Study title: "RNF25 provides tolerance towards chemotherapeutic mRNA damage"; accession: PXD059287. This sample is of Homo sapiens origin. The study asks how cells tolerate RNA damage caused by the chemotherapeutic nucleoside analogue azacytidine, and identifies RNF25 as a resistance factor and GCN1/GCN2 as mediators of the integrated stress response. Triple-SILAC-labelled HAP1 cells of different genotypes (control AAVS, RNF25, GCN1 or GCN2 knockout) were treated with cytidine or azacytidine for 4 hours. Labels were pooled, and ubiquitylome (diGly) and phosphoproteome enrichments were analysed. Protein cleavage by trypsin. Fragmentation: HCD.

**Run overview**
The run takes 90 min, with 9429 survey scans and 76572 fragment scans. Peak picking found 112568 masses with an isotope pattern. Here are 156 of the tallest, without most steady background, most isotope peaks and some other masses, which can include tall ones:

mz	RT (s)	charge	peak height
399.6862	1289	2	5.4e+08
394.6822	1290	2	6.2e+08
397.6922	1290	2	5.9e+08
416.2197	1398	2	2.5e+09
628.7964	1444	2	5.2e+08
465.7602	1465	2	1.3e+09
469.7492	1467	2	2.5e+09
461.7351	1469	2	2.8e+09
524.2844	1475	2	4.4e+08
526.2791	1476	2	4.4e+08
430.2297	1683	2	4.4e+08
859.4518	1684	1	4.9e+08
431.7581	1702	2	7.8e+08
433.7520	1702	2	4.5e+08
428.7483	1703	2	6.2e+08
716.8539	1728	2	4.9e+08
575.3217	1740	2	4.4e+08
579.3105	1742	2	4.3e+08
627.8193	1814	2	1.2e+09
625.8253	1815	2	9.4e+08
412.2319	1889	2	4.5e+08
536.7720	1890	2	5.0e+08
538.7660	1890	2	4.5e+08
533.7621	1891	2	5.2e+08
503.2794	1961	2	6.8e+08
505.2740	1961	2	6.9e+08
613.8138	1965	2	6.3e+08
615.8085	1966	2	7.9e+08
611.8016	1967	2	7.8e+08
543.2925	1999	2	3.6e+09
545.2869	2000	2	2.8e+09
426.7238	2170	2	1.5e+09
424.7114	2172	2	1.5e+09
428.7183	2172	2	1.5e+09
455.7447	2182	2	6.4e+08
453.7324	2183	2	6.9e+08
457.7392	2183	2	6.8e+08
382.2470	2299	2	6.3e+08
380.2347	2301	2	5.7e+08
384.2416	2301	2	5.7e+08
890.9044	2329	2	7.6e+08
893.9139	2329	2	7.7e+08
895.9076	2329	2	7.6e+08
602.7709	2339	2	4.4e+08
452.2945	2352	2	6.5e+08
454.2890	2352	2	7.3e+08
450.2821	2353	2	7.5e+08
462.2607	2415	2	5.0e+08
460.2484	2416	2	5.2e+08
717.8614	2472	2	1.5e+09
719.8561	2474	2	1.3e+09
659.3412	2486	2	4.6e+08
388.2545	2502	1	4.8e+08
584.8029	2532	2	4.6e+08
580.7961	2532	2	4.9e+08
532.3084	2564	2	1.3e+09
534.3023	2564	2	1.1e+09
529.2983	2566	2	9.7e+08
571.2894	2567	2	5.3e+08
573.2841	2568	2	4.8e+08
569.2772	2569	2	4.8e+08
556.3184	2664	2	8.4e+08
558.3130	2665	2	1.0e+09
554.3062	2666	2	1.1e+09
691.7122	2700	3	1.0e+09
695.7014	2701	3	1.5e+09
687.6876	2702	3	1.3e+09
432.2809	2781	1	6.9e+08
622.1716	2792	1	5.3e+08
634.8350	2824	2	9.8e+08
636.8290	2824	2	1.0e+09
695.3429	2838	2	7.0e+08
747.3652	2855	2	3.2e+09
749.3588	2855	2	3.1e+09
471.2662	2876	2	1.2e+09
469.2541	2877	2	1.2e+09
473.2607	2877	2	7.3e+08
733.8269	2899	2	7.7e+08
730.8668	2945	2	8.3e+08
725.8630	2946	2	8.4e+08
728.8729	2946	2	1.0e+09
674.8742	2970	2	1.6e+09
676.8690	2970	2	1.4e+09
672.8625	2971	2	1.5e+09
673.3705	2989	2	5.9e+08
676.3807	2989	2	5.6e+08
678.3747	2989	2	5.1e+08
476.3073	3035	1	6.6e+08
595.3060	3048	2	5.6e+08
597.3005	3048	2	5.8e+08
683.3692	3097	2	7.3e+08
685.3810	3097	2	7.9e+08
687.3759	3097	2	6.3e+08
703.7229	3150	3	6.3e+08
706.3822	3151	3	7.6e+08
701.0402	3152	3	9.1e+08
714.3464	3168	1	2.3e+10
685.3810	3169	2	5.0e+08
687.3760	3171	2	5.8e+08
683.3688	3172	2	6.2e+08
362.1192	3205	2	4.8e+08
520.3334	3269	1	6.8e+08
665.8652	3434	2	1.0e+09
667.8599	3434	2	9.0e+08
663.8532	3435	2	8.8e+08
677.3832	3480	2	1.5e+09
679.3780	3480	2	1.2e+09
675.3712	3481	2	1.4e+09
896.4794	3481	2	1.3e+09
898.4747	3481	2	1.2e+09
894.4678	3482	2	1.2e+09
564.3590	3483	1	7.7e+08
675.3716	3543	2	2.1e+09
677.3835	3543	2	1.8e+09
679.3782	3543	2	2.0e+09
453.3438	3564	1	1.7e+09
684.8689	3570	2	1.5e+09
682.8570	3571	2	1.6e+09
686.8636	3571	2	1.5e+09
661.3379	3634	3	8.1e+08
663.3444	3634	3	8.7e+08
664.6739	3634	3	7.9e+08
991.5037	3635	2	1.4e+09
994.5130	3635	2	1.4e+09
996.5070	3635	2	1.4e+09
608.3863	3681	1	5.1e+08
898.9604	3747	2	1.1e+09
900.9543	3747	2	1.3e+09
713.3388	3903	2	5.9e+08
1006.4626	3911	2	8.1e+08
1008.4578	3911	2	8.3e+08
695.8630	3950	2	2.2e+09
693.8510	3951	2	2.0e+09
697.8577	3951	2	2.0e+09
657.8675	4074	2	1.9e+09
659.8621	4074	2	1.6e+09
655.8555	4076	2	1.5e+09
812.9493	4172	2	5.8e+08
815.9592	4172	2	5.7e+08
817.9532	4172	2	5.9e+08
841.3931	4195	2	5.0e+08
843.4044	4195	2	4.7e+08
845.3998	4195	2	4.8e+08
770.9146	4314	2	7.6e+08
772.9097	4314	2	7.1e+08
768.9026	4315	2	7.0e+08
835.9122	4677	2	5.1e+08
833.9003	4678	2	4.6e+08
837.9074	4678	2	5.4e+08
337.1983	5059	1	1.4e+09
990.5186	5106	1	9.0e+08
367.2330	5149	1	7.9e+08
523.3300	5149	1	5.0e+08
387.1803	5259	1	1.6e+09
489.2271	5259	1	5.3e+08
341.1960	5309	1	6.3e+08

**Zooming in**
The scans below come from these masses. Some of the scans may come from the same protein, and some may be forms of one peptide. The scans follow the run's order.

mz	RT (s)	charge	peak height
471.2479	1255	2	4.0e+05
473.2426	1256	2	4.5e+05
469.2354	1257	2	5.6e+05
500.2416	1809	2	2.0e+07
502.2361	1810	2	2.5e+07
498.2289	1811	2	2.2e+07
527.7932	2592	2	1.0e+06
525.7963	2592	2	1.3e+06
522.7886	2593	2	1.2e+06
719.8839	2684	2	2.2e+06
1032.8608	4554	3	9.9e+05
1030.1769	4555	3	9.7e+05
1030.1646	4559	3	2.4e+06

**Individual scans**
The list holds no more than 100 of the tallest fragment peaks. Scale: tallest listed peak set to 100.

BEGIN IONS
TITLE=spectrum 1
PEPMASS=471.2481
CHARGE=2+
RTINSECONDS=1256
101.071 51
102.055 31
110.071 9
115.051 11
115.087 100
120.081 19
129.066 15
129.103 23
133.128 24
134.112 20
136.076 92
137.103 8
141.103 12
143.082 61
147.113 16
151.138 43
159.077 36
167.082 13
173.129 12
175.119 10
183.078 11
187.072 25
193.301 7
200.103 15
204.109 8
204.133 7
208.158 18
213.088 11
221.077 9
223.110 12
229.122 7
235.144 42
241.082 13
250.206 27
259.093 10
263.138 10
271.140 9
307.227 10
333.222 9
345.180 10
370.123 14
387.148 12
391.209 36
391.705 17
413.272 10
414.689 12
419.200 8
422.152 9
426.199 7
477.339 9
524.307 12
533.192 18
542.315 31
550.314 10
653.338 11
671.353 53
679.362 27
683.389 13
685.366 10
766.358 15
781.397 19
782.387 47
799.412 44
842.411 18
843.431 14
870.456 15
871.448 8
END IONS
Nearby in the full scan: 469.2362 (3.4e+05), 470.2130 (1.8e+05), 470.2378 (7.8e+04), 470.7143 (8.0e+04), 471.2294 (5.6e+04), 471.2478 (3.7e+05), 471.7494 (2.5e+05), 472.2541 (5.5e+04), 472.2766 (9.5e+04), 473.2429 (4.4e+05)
Top candidate: AAQEEYVK(+4.03)
How sure: near certain, 99%
What each peak is: [(115.087, "a(2)"), (136.076, "Imm-Y"), (143.082, "b(2)"), (671.353, "y(5)"), (101.071, "Imm-Q"), (782.387, "y(6)-NH3"), (799.412, "y(6)"), (151.138, "y(1)"), (235.144, "internal YV-CO"), (391.209, "y(6)-H2O 2+"), (102.055, "Imm-E"), (542.315, "y(4)"), (250.206, "y(2)"), (133.128, "y(1)-H2O"), (134.112, "y(1)-NH3"), (781.397, "y(6)-H2O"), (391.705, "y(6)-NH3 2+"), (200.103, "internal AQ"), (870.456, "y(7)"), (241.082, "internal EE-H2O"), (524.307, "y(4)-H2O"), (653.338, "y(5)-H2O"), (259.093, "internal EE"), (263.138, "internal YV"), (413.272, "y(3)"), (271.140, "b(3)")]

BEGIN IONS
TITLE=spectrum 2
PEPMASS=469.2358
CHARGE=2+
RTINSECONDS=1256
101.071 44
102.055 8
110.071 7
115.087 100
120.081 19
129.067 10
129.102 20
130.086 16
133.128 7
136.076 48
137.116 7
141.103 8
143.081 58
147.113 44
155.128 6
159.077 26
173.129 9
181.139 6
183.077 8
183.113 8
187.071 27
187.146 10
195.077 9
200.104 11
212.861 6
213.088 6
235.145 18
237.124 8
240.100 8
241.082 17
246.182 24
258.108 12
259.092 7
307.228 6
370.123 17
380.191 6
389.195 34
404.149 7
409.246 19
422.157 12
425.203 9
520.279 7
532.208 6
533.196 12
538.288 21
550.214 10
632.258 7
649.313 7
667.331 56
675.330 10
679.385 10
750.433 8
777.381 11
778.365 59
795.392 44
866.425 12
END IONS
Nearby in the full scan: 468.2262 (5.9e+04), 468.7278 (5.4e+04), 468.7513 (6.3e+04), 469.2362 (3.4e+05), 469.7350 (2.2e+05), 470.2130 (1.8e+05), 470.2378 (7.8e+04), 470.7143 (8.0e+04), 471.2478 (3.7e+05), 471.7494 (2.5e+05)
Against scan 1, this peptide measures about 4.02 Da lighter. The peaks in common include scan 1's b(2). Shifted by that mass: that scan's y(1) to 147.113, y(2) to 246.182, y(3) to 409.246, y(4) to 538.288, y(5) to 667.331.
Top candidate: AAQEEYVK
How sure: near certain, 99%
What each peak is: [(115.087, "a(2)"), (778.365, "y(6)-NH3"), (143.081, "b(2)"), (667.331, "y(5)"), (136.076, "Imm-Y"), (147.113, "y(1)"), (795.392, "y(6)"), (101.071, "Imm-Q"), (389.195, "y(6)-H2O 2+"), (246.182, "y(2)"), (538.288, "y(4)"), (129.102, "y(1)-H2O"), (409.246, "y(3)"), (241.082, "internal EE-H2O"), (130.086, "y(1)-NH3"), (422.157, "internal EEY"), (866.425, "y(7)"), (258.108, "internal QE"), (200.104, "internal AQ"), (777.381, "y(6)-H2O"), (550.214, "internal QEEY"), (425.203, "y(7)-NH3 2+"), (240.100, "internal QE-H2O"), (102.055, "Imm-E"), (259.092, "internal EE"), (649.313, "y(5)-H2O"), (520.279, "y(4)-H2O"), (404.149, "internal EEY-H2O")]

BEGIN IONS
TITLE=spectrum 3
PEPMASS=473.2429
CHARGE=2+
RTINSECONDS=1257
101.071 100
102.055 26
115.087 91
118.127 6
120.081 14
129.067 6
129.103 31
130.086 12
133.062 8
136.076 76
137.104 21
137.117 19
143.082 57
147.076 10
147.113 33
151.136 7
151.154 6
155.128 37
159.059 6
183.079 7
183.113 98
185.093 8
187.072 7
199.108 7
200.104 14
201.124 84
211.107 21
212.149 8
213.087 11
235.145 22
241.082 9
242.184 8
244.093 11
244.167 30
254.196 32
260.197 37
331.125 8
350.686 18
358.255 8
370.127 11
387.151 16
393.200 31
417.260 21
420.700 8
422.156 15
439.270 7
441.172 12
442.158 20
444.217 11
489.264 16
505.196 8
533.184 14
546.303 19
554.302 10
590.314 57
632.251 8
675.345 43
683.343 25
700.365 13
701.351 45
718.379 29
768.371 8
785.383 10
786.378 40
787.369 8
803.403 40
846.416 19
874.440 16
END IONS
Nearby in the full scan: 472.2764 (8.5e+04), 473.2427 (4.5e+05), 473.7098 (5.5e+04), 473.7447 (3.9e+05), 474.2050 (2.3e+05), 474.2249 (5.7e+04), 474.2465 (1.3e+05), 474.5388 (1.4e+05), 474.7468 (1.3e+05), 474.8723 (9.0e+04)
Compared with scan 2, the neutral mass is about 8.01 Da heavier. Shared peaks include that scan's b(2). Moved by the same mass: scan 2's y(1) to 155.128, y(2) to 254.196, y(3) to 417.260, y(4) to 546.303, y(5) to 675.345.
Top candidate: AAQEEYVK(+8.01)
How sure: near certain, 99%
What each peak is: [(101.071, "Imm-Q"), (115.087, "a(2)"), (136.076, "Imm-Y"), (143.082, "b(2)"), (675.345, "y(5)"), (786.378, "y(6)-NH3"), (803.403, "y(6)"), (155.128, "y(1)"), (254.196, "y(2)"), (393.200, "y(6)-H2O 2+"), (102.055, "Imm-E"), (417.260, "y(3)"), (546.303, "y(4)"), (137.117, "y(1)-H2O"), (874.440, "y(7)"), (387.151, "internal QEE"), (422.156, "internal EEY")]

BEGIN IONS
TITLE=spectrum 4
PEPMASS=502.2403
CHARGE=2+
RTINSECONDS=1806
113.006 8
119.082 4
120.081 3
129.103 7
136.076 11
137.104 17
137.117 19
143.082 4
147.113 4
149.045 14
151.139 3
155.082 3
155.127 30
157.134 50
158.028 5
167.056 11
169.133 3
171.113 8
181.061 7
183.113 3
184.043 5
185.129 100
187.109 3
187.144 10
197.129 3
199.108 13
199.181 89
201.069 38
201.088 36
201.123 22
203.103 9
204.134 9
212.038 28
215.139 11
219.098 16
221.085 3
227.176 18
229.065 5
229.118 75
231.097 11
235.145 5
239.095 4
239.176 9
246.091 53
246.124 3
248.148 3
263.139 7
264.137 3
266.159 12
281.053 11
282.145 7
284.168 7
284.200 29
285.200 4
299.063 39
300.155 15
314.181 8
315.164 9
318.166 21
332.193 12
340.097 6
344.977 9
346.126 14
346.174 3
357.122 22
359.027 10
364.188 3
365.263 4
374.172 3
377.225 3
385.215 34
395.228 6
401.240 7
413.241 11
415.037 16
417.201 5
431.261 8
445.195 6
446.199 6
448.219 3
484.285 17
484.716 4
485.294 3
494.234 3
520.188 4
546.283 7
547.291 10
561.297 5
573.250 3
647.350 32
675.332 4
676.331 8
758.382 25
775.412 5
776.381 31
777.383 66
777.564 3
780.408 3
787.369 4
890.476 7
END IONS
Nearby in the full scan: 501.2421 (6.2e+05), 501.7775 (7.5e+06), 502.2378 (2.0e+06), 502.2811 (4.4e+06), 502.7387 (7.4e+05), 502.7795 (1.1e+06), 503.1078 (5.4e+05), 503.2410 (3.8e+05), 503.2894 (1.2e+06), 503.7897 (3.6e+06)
Top candidate: C[+125.0477]QYVTEK[+8.0142]
How sure: very likely, 90%
What each peak is: [(201.069, "a(1)"), (385.215, "y(3)"), (647.350, "y(5)"), (155.127, "y(1)"), (758.382, "y(6)-NH3"), (357.122, "b(2)"), (137.117, "y(1)-H2O"), (484.285, "y(4)"), (266.159, "y(2)-H2O"), (136.076, "Imm-Y"), (284.168, "y(2)"), (340.097, "b(2)-NH3"), (775.412, "y(6)"), (520.188, "b(3)")]

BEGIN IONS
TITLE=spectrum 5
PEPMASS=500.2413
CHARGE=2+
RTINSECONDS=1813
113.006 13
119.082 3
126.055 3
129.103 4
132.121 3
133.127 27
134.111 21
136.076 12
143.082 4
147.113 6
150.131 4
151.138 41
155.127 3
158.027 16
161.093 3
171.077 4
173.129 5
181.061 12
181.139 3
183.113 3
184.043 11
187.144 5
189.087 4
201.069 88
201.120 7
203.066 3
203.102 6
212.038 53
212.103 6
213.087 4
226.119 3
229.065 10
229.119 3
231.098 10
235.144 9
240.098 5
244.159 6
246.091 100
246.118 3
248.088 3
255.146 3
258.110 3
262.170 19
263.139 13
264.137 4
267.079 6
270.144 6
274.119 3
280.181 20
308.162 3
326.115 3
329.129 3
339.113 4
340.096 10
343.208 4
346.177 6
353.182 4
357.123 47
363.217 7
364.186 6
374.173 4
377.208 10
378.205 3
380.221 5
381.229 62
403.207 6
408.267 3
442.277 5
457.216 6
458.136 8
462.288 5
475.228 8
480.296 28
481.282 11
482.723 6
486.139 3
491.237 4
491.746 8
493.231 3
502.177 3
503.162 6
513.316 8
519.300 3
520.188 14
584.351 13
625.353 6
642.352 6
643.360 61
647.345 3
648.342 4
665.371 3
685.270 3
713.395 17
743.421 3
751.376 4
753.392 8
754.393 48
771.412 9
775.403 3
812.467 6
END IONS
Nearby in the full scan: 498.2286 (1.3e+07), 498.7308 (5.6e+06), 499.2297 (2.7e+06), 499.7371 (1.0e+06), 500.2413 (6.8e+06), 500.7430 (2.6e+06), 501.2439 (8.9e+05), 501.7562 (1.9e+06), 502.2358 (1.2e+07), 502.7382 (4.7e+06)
Against scan 4, this peptide measures about 4.00 Da lighter. The peaks in common include scan 4's b(2) and b(3). Shifted by that mass: that scan's y(4) to 480.296, y(5) to 643.360, y(6) to 771.412.
Top candidate: C[+125.0477]QYVTEK[+4.0251]
How sure: very likely, 90%
What each peak is: [(201.069, "a(1)"), (381.229, "y(3)"), (643.360, "y(5)"), (754.393, "y(6)-NH3"), (357.123, "b(2)"), (151.138, "y(1)"), (480.296, "y(4)"), (133.127, "y(1)-H2O"), (134.111, "y(1)-NH3"), (280.181, "y(2)"), (262.170, "y(2)-H2O"), (520.188, "b(3)"), (263.139, "internal YV"), (136.076, "Imm-Y"), (340.096, "b(2)-NH3"), (231.098, "internal TE"), (377.208, "y(6)-H2O 2+"), (235.144, "internal YV-CO"), (771.412, "y(6)"), (363.217, "y(3)-H2O"), (503.162, "b(3)-NH3"), (346.177, "internal YVT-H2O"), (364.186, "internal YVT"), (203.102, "internal TE-CO"), (625.353, "y(5)-H2O"), (462.288, "y(4)-H2O"), (491.237, "prec-H2O 2+"), (339.113, "b(2)-H2O"), (213.087, "internal TE-H2O"), (502.177, "b(3)-H2O"), (329.129, "a(2)"), (493.231, "internal YVTE")]

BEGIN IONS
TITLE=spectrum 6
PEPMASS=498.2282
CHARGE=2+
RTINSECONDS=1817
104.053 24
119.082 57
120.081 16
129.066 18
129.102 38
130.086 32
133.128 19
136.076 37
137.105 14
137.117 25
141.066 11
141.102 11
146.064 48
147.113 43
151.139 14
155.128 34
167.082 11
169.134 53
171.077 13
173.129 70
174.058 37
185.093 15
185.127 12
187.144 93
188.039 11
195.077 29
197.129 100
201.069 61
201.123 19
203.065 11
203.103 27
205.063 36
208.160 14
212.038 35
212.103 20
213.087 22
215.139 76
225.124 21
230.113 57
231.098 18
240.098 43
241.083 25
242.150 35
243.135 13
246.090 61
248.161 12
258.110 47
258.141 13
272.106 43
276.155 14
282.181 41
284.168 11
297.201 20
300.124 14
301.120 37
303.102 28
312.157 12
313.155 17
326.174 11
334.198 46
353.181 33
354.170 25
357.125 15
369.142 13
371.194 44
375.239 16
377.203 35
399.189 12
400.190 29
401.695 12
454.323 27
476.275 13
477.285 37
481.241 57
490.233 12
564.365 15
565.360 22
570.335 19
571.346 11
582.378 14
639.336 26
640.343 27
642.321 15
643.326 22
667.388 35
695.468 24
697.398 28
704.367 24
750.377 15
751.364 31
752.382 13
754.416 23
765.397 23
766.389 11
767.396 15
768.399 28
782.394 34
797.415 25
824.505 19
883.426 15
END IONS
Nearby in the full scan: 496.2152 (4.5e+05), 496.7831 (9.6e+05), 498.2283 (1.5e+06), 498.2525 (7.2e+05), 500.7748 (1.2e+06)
Compared with scan 5, this peptide measures about 4.03 Da lighter. The peaks in common include that scan's b(2). Shifted by that mass: that scan's y(1) to 147.113, y(2) to 276.155, y(3) to 377.203, y(4) to 476.275, y(5) to 639.336.
Top candidate: C[+125.0477]QYVTEK
How sure: very likely, 90%
What each peak is: [(201.069, "a(1)"), (147.113, "y(1)"), (129.102, "y(1)-H2O"), (136.076, "Imm-Y"), (377.203, "y(3)"), (130.086, "y(1)-NH3"), (639.336, "y(5)"), (357.125, "b(2)"), (750.377, "y(6)-NH3"), (767.396, "y(6)"), (276.155, "y(2)"), (258.141, "y(2)-H2O"), (476.275, "y(4)")]

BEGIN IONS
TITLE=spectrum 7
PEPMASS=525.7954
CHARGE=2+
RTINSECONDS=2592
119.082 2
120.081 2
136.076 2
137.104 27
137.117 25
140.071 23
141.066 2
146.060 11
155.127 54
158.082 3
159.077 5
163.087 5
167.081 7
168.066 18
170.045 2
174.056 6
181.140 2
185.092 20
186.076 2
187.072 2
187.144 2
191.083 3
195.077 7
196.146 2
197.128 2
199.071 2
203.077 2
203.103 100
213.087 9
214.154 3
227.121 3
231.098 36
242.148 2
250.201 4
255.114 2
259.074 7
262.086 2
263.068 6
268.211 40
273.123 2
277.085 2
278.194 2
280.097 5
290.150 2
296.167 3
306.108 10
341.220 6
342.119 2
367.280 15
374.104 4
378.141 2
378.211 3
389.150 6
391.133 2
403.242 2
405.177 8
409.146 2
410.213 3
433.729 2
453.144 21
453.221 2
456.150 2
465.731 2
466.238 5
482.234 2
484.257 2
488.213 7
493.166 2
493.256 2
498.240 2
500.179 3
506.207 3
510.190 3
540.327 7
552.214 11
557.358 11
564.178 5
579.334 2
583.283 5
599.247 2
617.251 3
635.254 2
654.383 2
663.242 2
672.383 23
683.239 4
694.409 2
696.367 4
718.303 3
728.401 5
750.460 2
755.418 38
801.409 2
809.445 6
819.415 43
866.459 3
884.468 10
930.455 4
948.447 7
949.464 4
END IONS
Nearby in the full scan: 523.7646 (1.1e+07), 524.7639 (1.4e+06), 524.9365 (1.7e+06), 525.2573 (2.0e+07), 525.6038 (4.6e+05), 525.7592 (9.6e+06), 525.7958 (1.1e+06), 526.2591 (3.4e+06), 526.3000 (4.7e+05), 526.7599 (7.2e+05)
Top candidate: unidentified

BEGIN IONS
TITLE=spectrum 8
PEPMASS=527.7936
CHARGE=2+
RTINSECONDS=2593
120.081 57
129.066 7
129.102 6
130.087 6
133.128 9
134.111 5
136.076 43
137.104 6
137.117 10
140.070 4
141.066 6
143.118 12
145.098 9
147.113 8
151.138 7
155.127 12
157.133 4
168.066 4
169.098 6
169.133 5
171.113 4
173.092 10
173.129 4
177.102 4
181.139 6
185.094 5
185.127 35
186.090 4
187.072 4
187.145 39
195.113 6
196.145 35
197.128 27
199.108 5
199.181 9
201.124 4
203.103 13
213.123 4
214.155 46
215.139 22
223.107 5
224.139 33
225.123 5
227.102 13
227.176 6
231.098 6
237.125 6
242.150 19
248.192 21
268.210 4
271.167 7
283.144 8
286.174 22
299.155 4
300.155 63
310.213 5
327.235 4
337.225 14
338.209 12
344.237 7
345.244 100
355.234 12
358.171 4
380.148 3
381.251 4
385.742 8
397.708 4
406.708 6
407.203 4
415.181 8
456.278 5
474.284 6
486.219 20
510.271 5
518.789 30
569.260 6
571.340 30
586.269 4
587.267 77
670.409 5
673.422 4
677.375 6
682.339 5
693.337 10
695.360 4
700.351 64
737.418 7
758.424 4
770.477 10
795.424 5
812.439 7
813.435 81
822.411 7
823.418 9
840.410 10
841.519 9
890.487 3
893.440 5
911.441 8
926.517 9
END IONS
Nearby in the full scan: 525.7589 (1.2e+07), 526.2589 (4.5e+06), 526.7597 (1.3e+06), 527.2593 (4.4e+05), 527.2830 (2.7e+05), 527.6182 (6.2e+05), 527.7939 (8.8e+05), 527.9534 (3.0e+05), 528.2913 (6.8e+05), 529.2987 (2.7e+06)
Top candidate: QLLLTADDR(+10.01)
How sure: near certain, 99%
What each peak is: [(813.435, "y(7)"), (587.267, "y(5)"), (700.351, "y(6)"), (300.155, "y(2)"), (214.155, "a(2)"), (187.145, "internal LT-CO"), (185.127, "y(1)"), (224.139, "b(2)-H2O"), (518.789, "prec-H2O 2+"), (197.128, "internal LT-H2O"), (286.174, "internal LTA"), (215.139, "internal LT"), (486.219, "y(4)"), (242.150, "b(2)"), (337.225, "b(3)-H2O"), (338.209, "b(3)-NH3"), (355.234, "b(3)"), (173.092, "internal TA"), (145.098, "internal TA-CO"), (199.181, "internal LL-CO"), (926.517, "y(8)"), (415.181, "y(3)"), (737.418, "b(7)-H2O"), (227.176, "internal LL"), (569.260, "y(5)-H2O"), (682.339, "y(6)-H2O"), (225.123, "b(2)-NH3"), (795.424, "y(7)-H2O"), (187.072, "internal AD"), (327.235, "a(3)")]

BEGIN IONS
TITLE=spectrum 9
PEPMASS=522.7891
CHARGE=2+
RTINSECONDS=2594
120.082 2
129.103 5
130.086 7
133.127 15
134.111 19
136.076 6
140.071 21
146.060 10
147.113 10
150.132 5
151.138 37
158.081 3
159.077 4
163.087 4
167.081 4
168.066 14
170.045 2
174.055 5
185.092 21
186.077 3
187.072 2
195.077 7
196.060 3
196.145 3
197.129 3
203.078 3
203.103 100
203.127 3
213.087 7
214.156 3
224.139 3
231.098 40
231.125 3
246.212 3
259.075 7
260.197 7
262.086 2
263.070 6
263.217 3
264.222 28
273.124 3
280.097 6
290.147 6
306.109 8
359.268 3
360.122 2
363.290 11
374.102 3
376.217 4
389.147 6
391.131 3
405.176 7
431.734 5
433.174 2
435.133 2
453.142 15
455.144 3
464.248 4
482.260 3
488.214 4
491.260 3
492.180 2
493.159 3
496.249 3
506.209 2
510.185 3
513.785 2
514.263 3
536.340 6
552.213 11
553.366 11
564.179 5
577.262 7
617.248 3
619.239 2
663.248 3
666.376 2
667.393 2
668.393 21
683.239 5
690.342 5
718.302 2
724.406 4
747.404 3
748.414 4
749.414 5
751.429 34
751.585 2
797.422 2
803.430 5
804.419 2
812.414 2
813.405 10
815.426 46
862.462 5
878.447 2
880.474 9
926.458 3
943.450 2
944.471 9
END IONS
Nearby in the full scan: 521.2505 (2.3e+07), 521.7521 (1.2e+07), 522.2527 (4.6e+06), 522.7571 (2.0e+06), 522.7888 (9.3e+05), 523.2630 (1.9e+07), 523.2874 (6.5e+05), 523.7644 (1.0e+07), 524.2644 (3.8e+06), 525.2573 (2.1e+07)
Against scan 8, the neutral mass is about 10.01 Da lighter. Shifted by that mass: scan 8's y(2) to 290.147, y(3) to 405.176, y(5) to 577.262, y(6) to 690.342, y(7) to 803.430.
Top candidate: QLLLTADDR
How sure: toss-up, 55%
What each peak is: [(577.262, "y(5)"), (405.176, "y(3)"), (290.147, "y(2)"), (803.430, "y(7)"), (690.342, "y(6)"), (224.139, "b(2)-H2O"), (214.156, "a(2)"), (273.124, "y(2)-NH3"), (513.785, "prec-H2O 2+")]

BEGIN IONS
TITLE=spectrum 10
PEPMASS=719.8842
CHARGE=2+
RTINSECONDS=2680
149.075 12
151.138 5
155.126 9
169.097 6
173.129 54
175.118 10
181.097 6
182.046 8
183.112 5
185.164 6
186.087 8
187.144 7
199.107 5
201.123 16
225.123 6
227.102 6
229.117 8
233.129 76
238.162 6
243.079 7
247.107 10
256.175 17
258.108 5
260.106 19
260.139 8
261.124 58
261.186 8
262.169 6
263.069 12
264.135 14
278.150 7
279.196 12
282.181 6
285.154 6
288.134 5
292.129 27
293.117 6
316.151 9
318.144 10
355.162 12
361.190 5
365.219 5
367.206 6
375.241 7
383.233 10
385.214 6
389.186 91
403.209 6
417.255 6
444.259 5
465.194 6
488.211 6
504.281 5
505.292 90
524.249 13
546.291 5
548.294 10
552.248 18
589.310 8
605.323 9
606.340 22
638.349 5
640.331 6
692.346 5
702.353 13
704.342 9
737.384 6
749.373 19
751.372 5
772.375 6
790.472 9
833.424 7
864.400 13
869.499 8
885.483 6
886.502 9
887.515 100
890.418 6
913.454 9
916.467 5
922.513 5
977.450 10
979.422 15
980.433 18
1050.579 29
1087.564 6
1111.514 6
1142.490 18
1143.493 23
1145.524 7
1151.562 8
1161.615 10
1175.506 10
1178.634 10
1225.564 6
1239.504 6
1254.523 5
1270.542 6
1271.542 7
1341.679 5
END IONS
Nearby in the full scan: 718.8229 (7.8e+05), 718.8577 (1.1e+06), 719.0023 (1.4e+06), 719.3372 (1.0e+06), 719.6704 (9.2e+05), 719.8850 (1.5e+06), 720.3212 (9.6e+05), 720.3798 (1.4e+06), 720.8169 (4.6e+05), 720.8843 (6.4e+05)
Top candidate: PYQYPALTPEQK(+4.03)
How sure: near certain, 99%
What each peak is: [(887.515, "y(8)"), (389.186, "b(3)"), (505.292, "y(4)"), (233.129, "a(2)"), (261.124, "b(2)"), (1050.579, "y(9)"), (292.129, "internal YQ"), (606.340, "y(5)"), (552.248, "b(4)"), (264.135, "internal YQ-CO"), (524.249, "a(4)"), (355.162, "internal PEQ"), (279.196, "y(2)"), (1161.615, "y(10)-NH3"), (1178.634, "y(10)"), (790.472, "y(7)"), (869.499, "y(8)-H2O"), (261.186, "y(2)-H2O"), (589.310, "y(5)-NH3"), (833.424, "b(7)"), (169.097, "internal PA"), (227.102, "internal PE"), (262.169, "y(2)-NH3"), (181.097, "internal TP-H2O"), (282.181, "internal PAL"), (444.259, "y(8) 2+"), (151.138, "y(1)"), (361.190, "a(3)"), (258.108, "internal EQ"), (916.467, "b(8)-H2O"), (199.107, "internal TP")]

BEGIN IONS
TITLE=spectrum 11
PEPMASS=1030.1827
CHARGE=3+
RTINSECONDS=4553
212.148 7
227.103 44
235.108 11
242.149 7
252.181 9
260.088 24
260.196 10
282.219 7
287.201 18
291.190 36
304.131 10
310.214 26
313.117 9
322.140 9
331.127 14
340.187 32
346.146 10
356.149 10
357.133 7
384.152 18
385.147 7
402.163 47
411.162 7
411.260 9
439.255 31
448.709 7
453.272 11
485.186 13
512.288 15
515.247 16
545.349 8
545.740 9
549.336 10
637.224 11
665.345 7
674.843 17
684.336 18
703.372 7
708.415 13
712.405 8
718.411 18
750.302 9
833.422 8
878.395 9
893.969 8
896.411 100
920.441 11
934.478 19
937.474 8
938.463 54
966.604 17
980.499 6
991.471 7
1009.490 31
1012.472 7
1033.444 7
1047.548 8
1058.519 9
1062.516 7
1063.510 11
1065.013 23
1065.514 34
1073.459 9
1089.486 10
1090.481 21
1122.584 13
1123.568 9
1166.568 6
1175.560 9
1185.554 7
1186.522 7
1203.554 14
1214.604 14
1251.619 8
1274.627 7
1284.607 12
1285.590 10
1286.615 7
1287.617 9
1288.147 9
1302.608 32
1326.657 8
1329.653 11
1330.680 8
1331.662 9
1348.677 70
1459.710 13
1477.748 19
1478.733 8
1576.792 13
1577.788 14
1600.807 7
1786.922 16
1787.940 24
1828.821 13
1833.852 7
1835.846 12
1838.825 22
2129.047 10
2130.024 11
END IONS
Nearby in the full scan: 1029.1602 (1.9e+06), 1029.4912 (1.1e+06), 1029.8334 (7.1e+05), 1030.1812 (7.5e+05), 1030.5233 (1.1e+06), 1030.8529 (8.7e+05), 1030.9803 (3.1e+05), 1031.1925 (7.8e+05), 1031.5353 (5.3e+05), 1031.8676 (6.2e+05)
Top candidate: YASIC[+125.0477]QQNGIVPIVEPEILPDGDHDLK
How sure: very likely, 90%
What each peak is: [(896.411, "y(8)"), (1348.677, "y(12)"), (340.187, "internal PEI"), (1302.608, "b(11)"), (439.255, "internal PIVE"), (1009.490, "y(9)"), (310.214, "internal IVP"), (1787.940, "y(16) iso1"), (1090.481, "b(9)"), (684.336, "y(6)"), (674.843, "y(12) 2+"), (1786.922, "y(16)"), (512.288, "y(4)"), (1203.554, "b(10)"), (1577.788, "y(14) iso1"), (1122.584, "y(10)"), (1576.792, "y(14)"), (1459.710, "y(13)-H2O"), (1284.607, "b(11)-H2O"), (235.108, "b(2)"), (453.272, "internal PEIL"), (637.224, "internal PDGDHD"), (304.131, "b(3)-H2O"), (260.196, "y(2)"), (1285.590, "b(11)-NH3"), (322.140, "b(3)"), (1175.560, "a(10)"), (878.395, "y(8)-H2O"), (1331.662, "y(12)-NH3"), (1330.680, "y(12)-H2O"), (1251.619, "y(11)"), (893.969, "y(16) 2+"), (1186.522, "b(10)-NH3"), (1185.554, "b(10)-H2O"), (1274.627, "a(11)"), (448.709, "y(8) 2+"), (991.471, "y(9)-H2O"), (1033.444, "b(8)")]

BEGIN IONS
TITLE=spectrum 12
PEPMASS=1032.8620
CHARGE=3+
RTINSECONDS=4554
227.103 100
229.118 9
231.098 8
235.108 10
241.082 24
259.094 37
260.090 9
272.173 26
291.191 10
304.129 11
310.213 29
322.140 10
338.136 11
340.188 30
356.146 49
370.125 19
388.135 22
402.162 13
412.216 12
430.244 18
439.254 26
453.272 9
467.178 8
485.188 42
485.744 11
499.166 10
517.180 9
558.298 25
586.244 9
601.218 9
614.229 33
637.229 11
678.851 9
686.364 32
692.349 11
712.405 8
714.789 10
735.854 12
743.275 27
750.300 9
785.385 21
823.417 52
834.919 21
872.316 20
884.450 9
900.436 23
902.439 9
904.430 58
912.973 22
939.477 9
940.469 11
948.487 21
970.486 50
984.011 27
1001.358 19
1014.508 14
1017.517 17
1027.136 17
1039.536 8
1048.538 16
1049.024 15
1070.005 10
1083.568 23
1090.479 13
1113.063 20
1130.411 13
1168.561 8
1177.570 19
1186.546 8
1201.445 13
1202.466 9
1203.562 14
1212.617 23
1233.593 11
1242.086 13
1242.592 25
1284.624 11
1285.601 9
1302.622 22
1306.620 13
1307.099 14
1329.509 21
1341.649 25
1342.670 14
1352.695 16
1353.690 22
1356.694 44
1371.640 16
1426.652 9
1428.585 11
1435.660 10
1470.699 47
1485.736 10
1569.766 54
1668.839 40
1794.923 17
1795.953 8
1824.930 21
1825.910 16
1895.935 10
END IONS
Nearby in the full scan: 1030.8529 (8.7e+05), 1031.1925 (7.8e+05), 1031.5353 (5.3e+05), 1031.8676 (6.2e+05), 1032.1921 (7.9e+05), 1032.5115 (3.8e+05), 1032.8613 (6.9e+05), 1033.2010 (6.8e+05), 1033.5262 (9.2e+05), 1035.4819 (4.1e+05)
Relative to scan 11, this peptide measures about 8.04 Da heavier. The peaks in common include scan 11's b(2), b(3), b(9), b(10) and b(11). Moved by the same mass, divided by the ion's charge: scan 11's y(8) to 904.430, y(9) to 1017.517, y(12) to 1356.694, y(12) 2+ to 678.851, y(16) to 1794.923.
Top candidate: YASIC[+125.0477]QQNGIVPIVEPEILPDGDHDLK[+8.0142]
How sure: very likely, 90%
What each peak is: [(904.430, "y(8)"), (1356.694, "y(12)"), (1302.622, "b(11)"), (1017.517, "y(9)"), (1794.923, "y(16)"), (1203.562, "b(10)"), (1090.479, "b(9)"), (1284.624, "b(11)-H2O"), (692.349, "y(6)"), (304.129, "b(3)-H2O"), (235.108, "b(2)"), (1485.736, "y(13)"), (322.140, "b(3)"), (1285.601, "b(11)-NH3"), (678.851, "y(12) 2+")]

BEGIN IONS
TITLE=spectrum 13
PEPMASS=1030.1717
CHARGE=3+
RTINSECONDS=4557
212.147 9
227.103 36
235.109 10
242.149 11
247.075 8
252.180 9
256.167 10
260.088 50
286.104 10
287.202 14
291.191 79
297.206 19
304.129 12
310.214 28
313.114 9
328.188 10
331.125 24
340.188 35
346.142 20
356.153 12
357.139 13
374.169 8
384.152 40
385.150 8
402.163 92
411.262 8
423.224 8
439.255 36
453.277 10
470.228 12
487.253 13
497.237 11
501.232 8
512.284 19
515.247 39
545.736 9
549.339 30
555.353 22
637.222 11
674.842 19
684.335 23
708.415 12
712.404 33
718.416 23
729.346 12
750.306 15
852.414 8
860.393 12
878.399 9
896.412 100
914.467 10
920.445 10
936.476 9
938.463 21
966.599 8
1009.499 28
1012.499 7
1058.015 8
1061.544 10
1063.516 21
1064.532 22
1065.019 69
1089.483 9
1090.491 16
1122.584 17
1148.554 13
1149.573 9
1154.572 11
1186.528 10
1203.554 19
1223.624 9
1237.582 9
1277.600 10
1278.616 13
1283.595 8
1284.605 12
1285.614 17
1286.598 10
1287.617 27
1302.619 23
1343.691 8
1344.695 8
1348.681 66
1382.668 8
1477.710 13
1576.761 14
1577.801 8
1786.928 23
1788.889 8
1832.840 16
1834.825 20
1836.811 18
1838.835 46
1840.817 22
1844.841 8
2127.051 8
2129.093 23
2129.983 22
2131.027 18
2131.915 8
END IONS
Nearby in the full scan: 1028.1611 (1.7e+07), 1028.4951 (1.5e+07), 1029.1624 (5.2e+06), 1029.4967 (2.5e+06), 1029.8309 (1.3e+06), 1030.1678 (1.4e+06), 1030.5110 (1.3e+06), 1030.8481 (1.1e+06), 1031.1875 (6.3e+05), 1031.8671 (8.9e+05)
Same precursor as scan 11 and at about the same time. Recurring here: that scan's y(4), y(6), y(8), y(9), y(10), y(12), y(12) 2+ and y(16).
Top candidate: YASIC[+125.0477]QQNGIVPIVEPEILPDGDHDLK
How sure: very likely, 90%
What each peak is: [(896.412, "y(8)"), (1348.681, "y(12)"), (439.255, "internal PIVE"), (340.188, "internal PEI"), (310.214, "internal IVP"), (1009.499, "y(9)"), (684.335, "y(6)"), (1786.928, "y(16)"), (1302.619, "b(11)"), (674.842, "y(12) 2+"), (1203.554, "b(10)"), (512.284, "y(4)"), (1285.614, "b(11)-H2O iso1"), (1122.584, "y(10)"), (1477.710, "y(13)"), (1284.605, "b(11)-H2O"), (304.129, "b(3)-H2O"), (637.222, "internal PDGDHD"), (235.109, "b(2)"), (1186.528, "b(10)-NH3"), (878.399, "y(8)-H2O")]

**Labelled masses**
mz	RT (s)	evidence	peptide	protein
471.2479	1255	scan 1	AAQEEYVK(+4.03)	ALDOA
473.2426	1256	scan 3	AAQEEYVK(+8.01)	ALDOA
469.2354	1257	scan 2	AAQEEYVK	ALDOA
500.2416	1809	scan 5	C[+125.0477]QYVTEK[+4.0251]	ALDOA (or a close relative)
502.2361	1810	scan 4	C[+125.0477]QYVTEK[+8.0142]	ALDOA (or a close relative)
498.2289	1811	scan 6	C[+125.0477]QYVTEK	ALDOA (or a close relative)
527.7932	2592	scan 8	QLLLTADDR(+10.01)	ALDOA
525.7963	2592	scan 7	no label	-
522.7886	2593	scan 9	QLLLTADDR (uncertain)	ALDOA, if the peptide is right
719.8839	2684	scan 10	PYQYPALTPEQK(+4.03)	ALDOA
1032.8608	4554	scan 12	YASIC[+125.0477]QQNGIVPIVEPEILPDGDHDLK[+8.0142]	ALDOA (or a close relative)
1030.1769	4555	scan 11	YASIC[+125.0477]QQNGIVPIVEPEILPDGDHDLK	ALDOA (or a close relative)
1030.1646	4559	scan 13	YASIC[+125.0477]QQNGIVPIVEPEILPDGDHDLK	ALDOA (or a close relative)

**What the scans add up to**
- Scans 1, 2, 3, 4, 5, 6, 8, 10, 11, 12 and 13: 5 peptides of Fructose-bisphosphate aldolase A (ALDOA, P04075). These scans cover residues 2-13, 61-69, 174-200, 202-208 and 323-330 of its 364 residues. 2 of the peptides could also come from a close relative. Scan 9 may belong here too.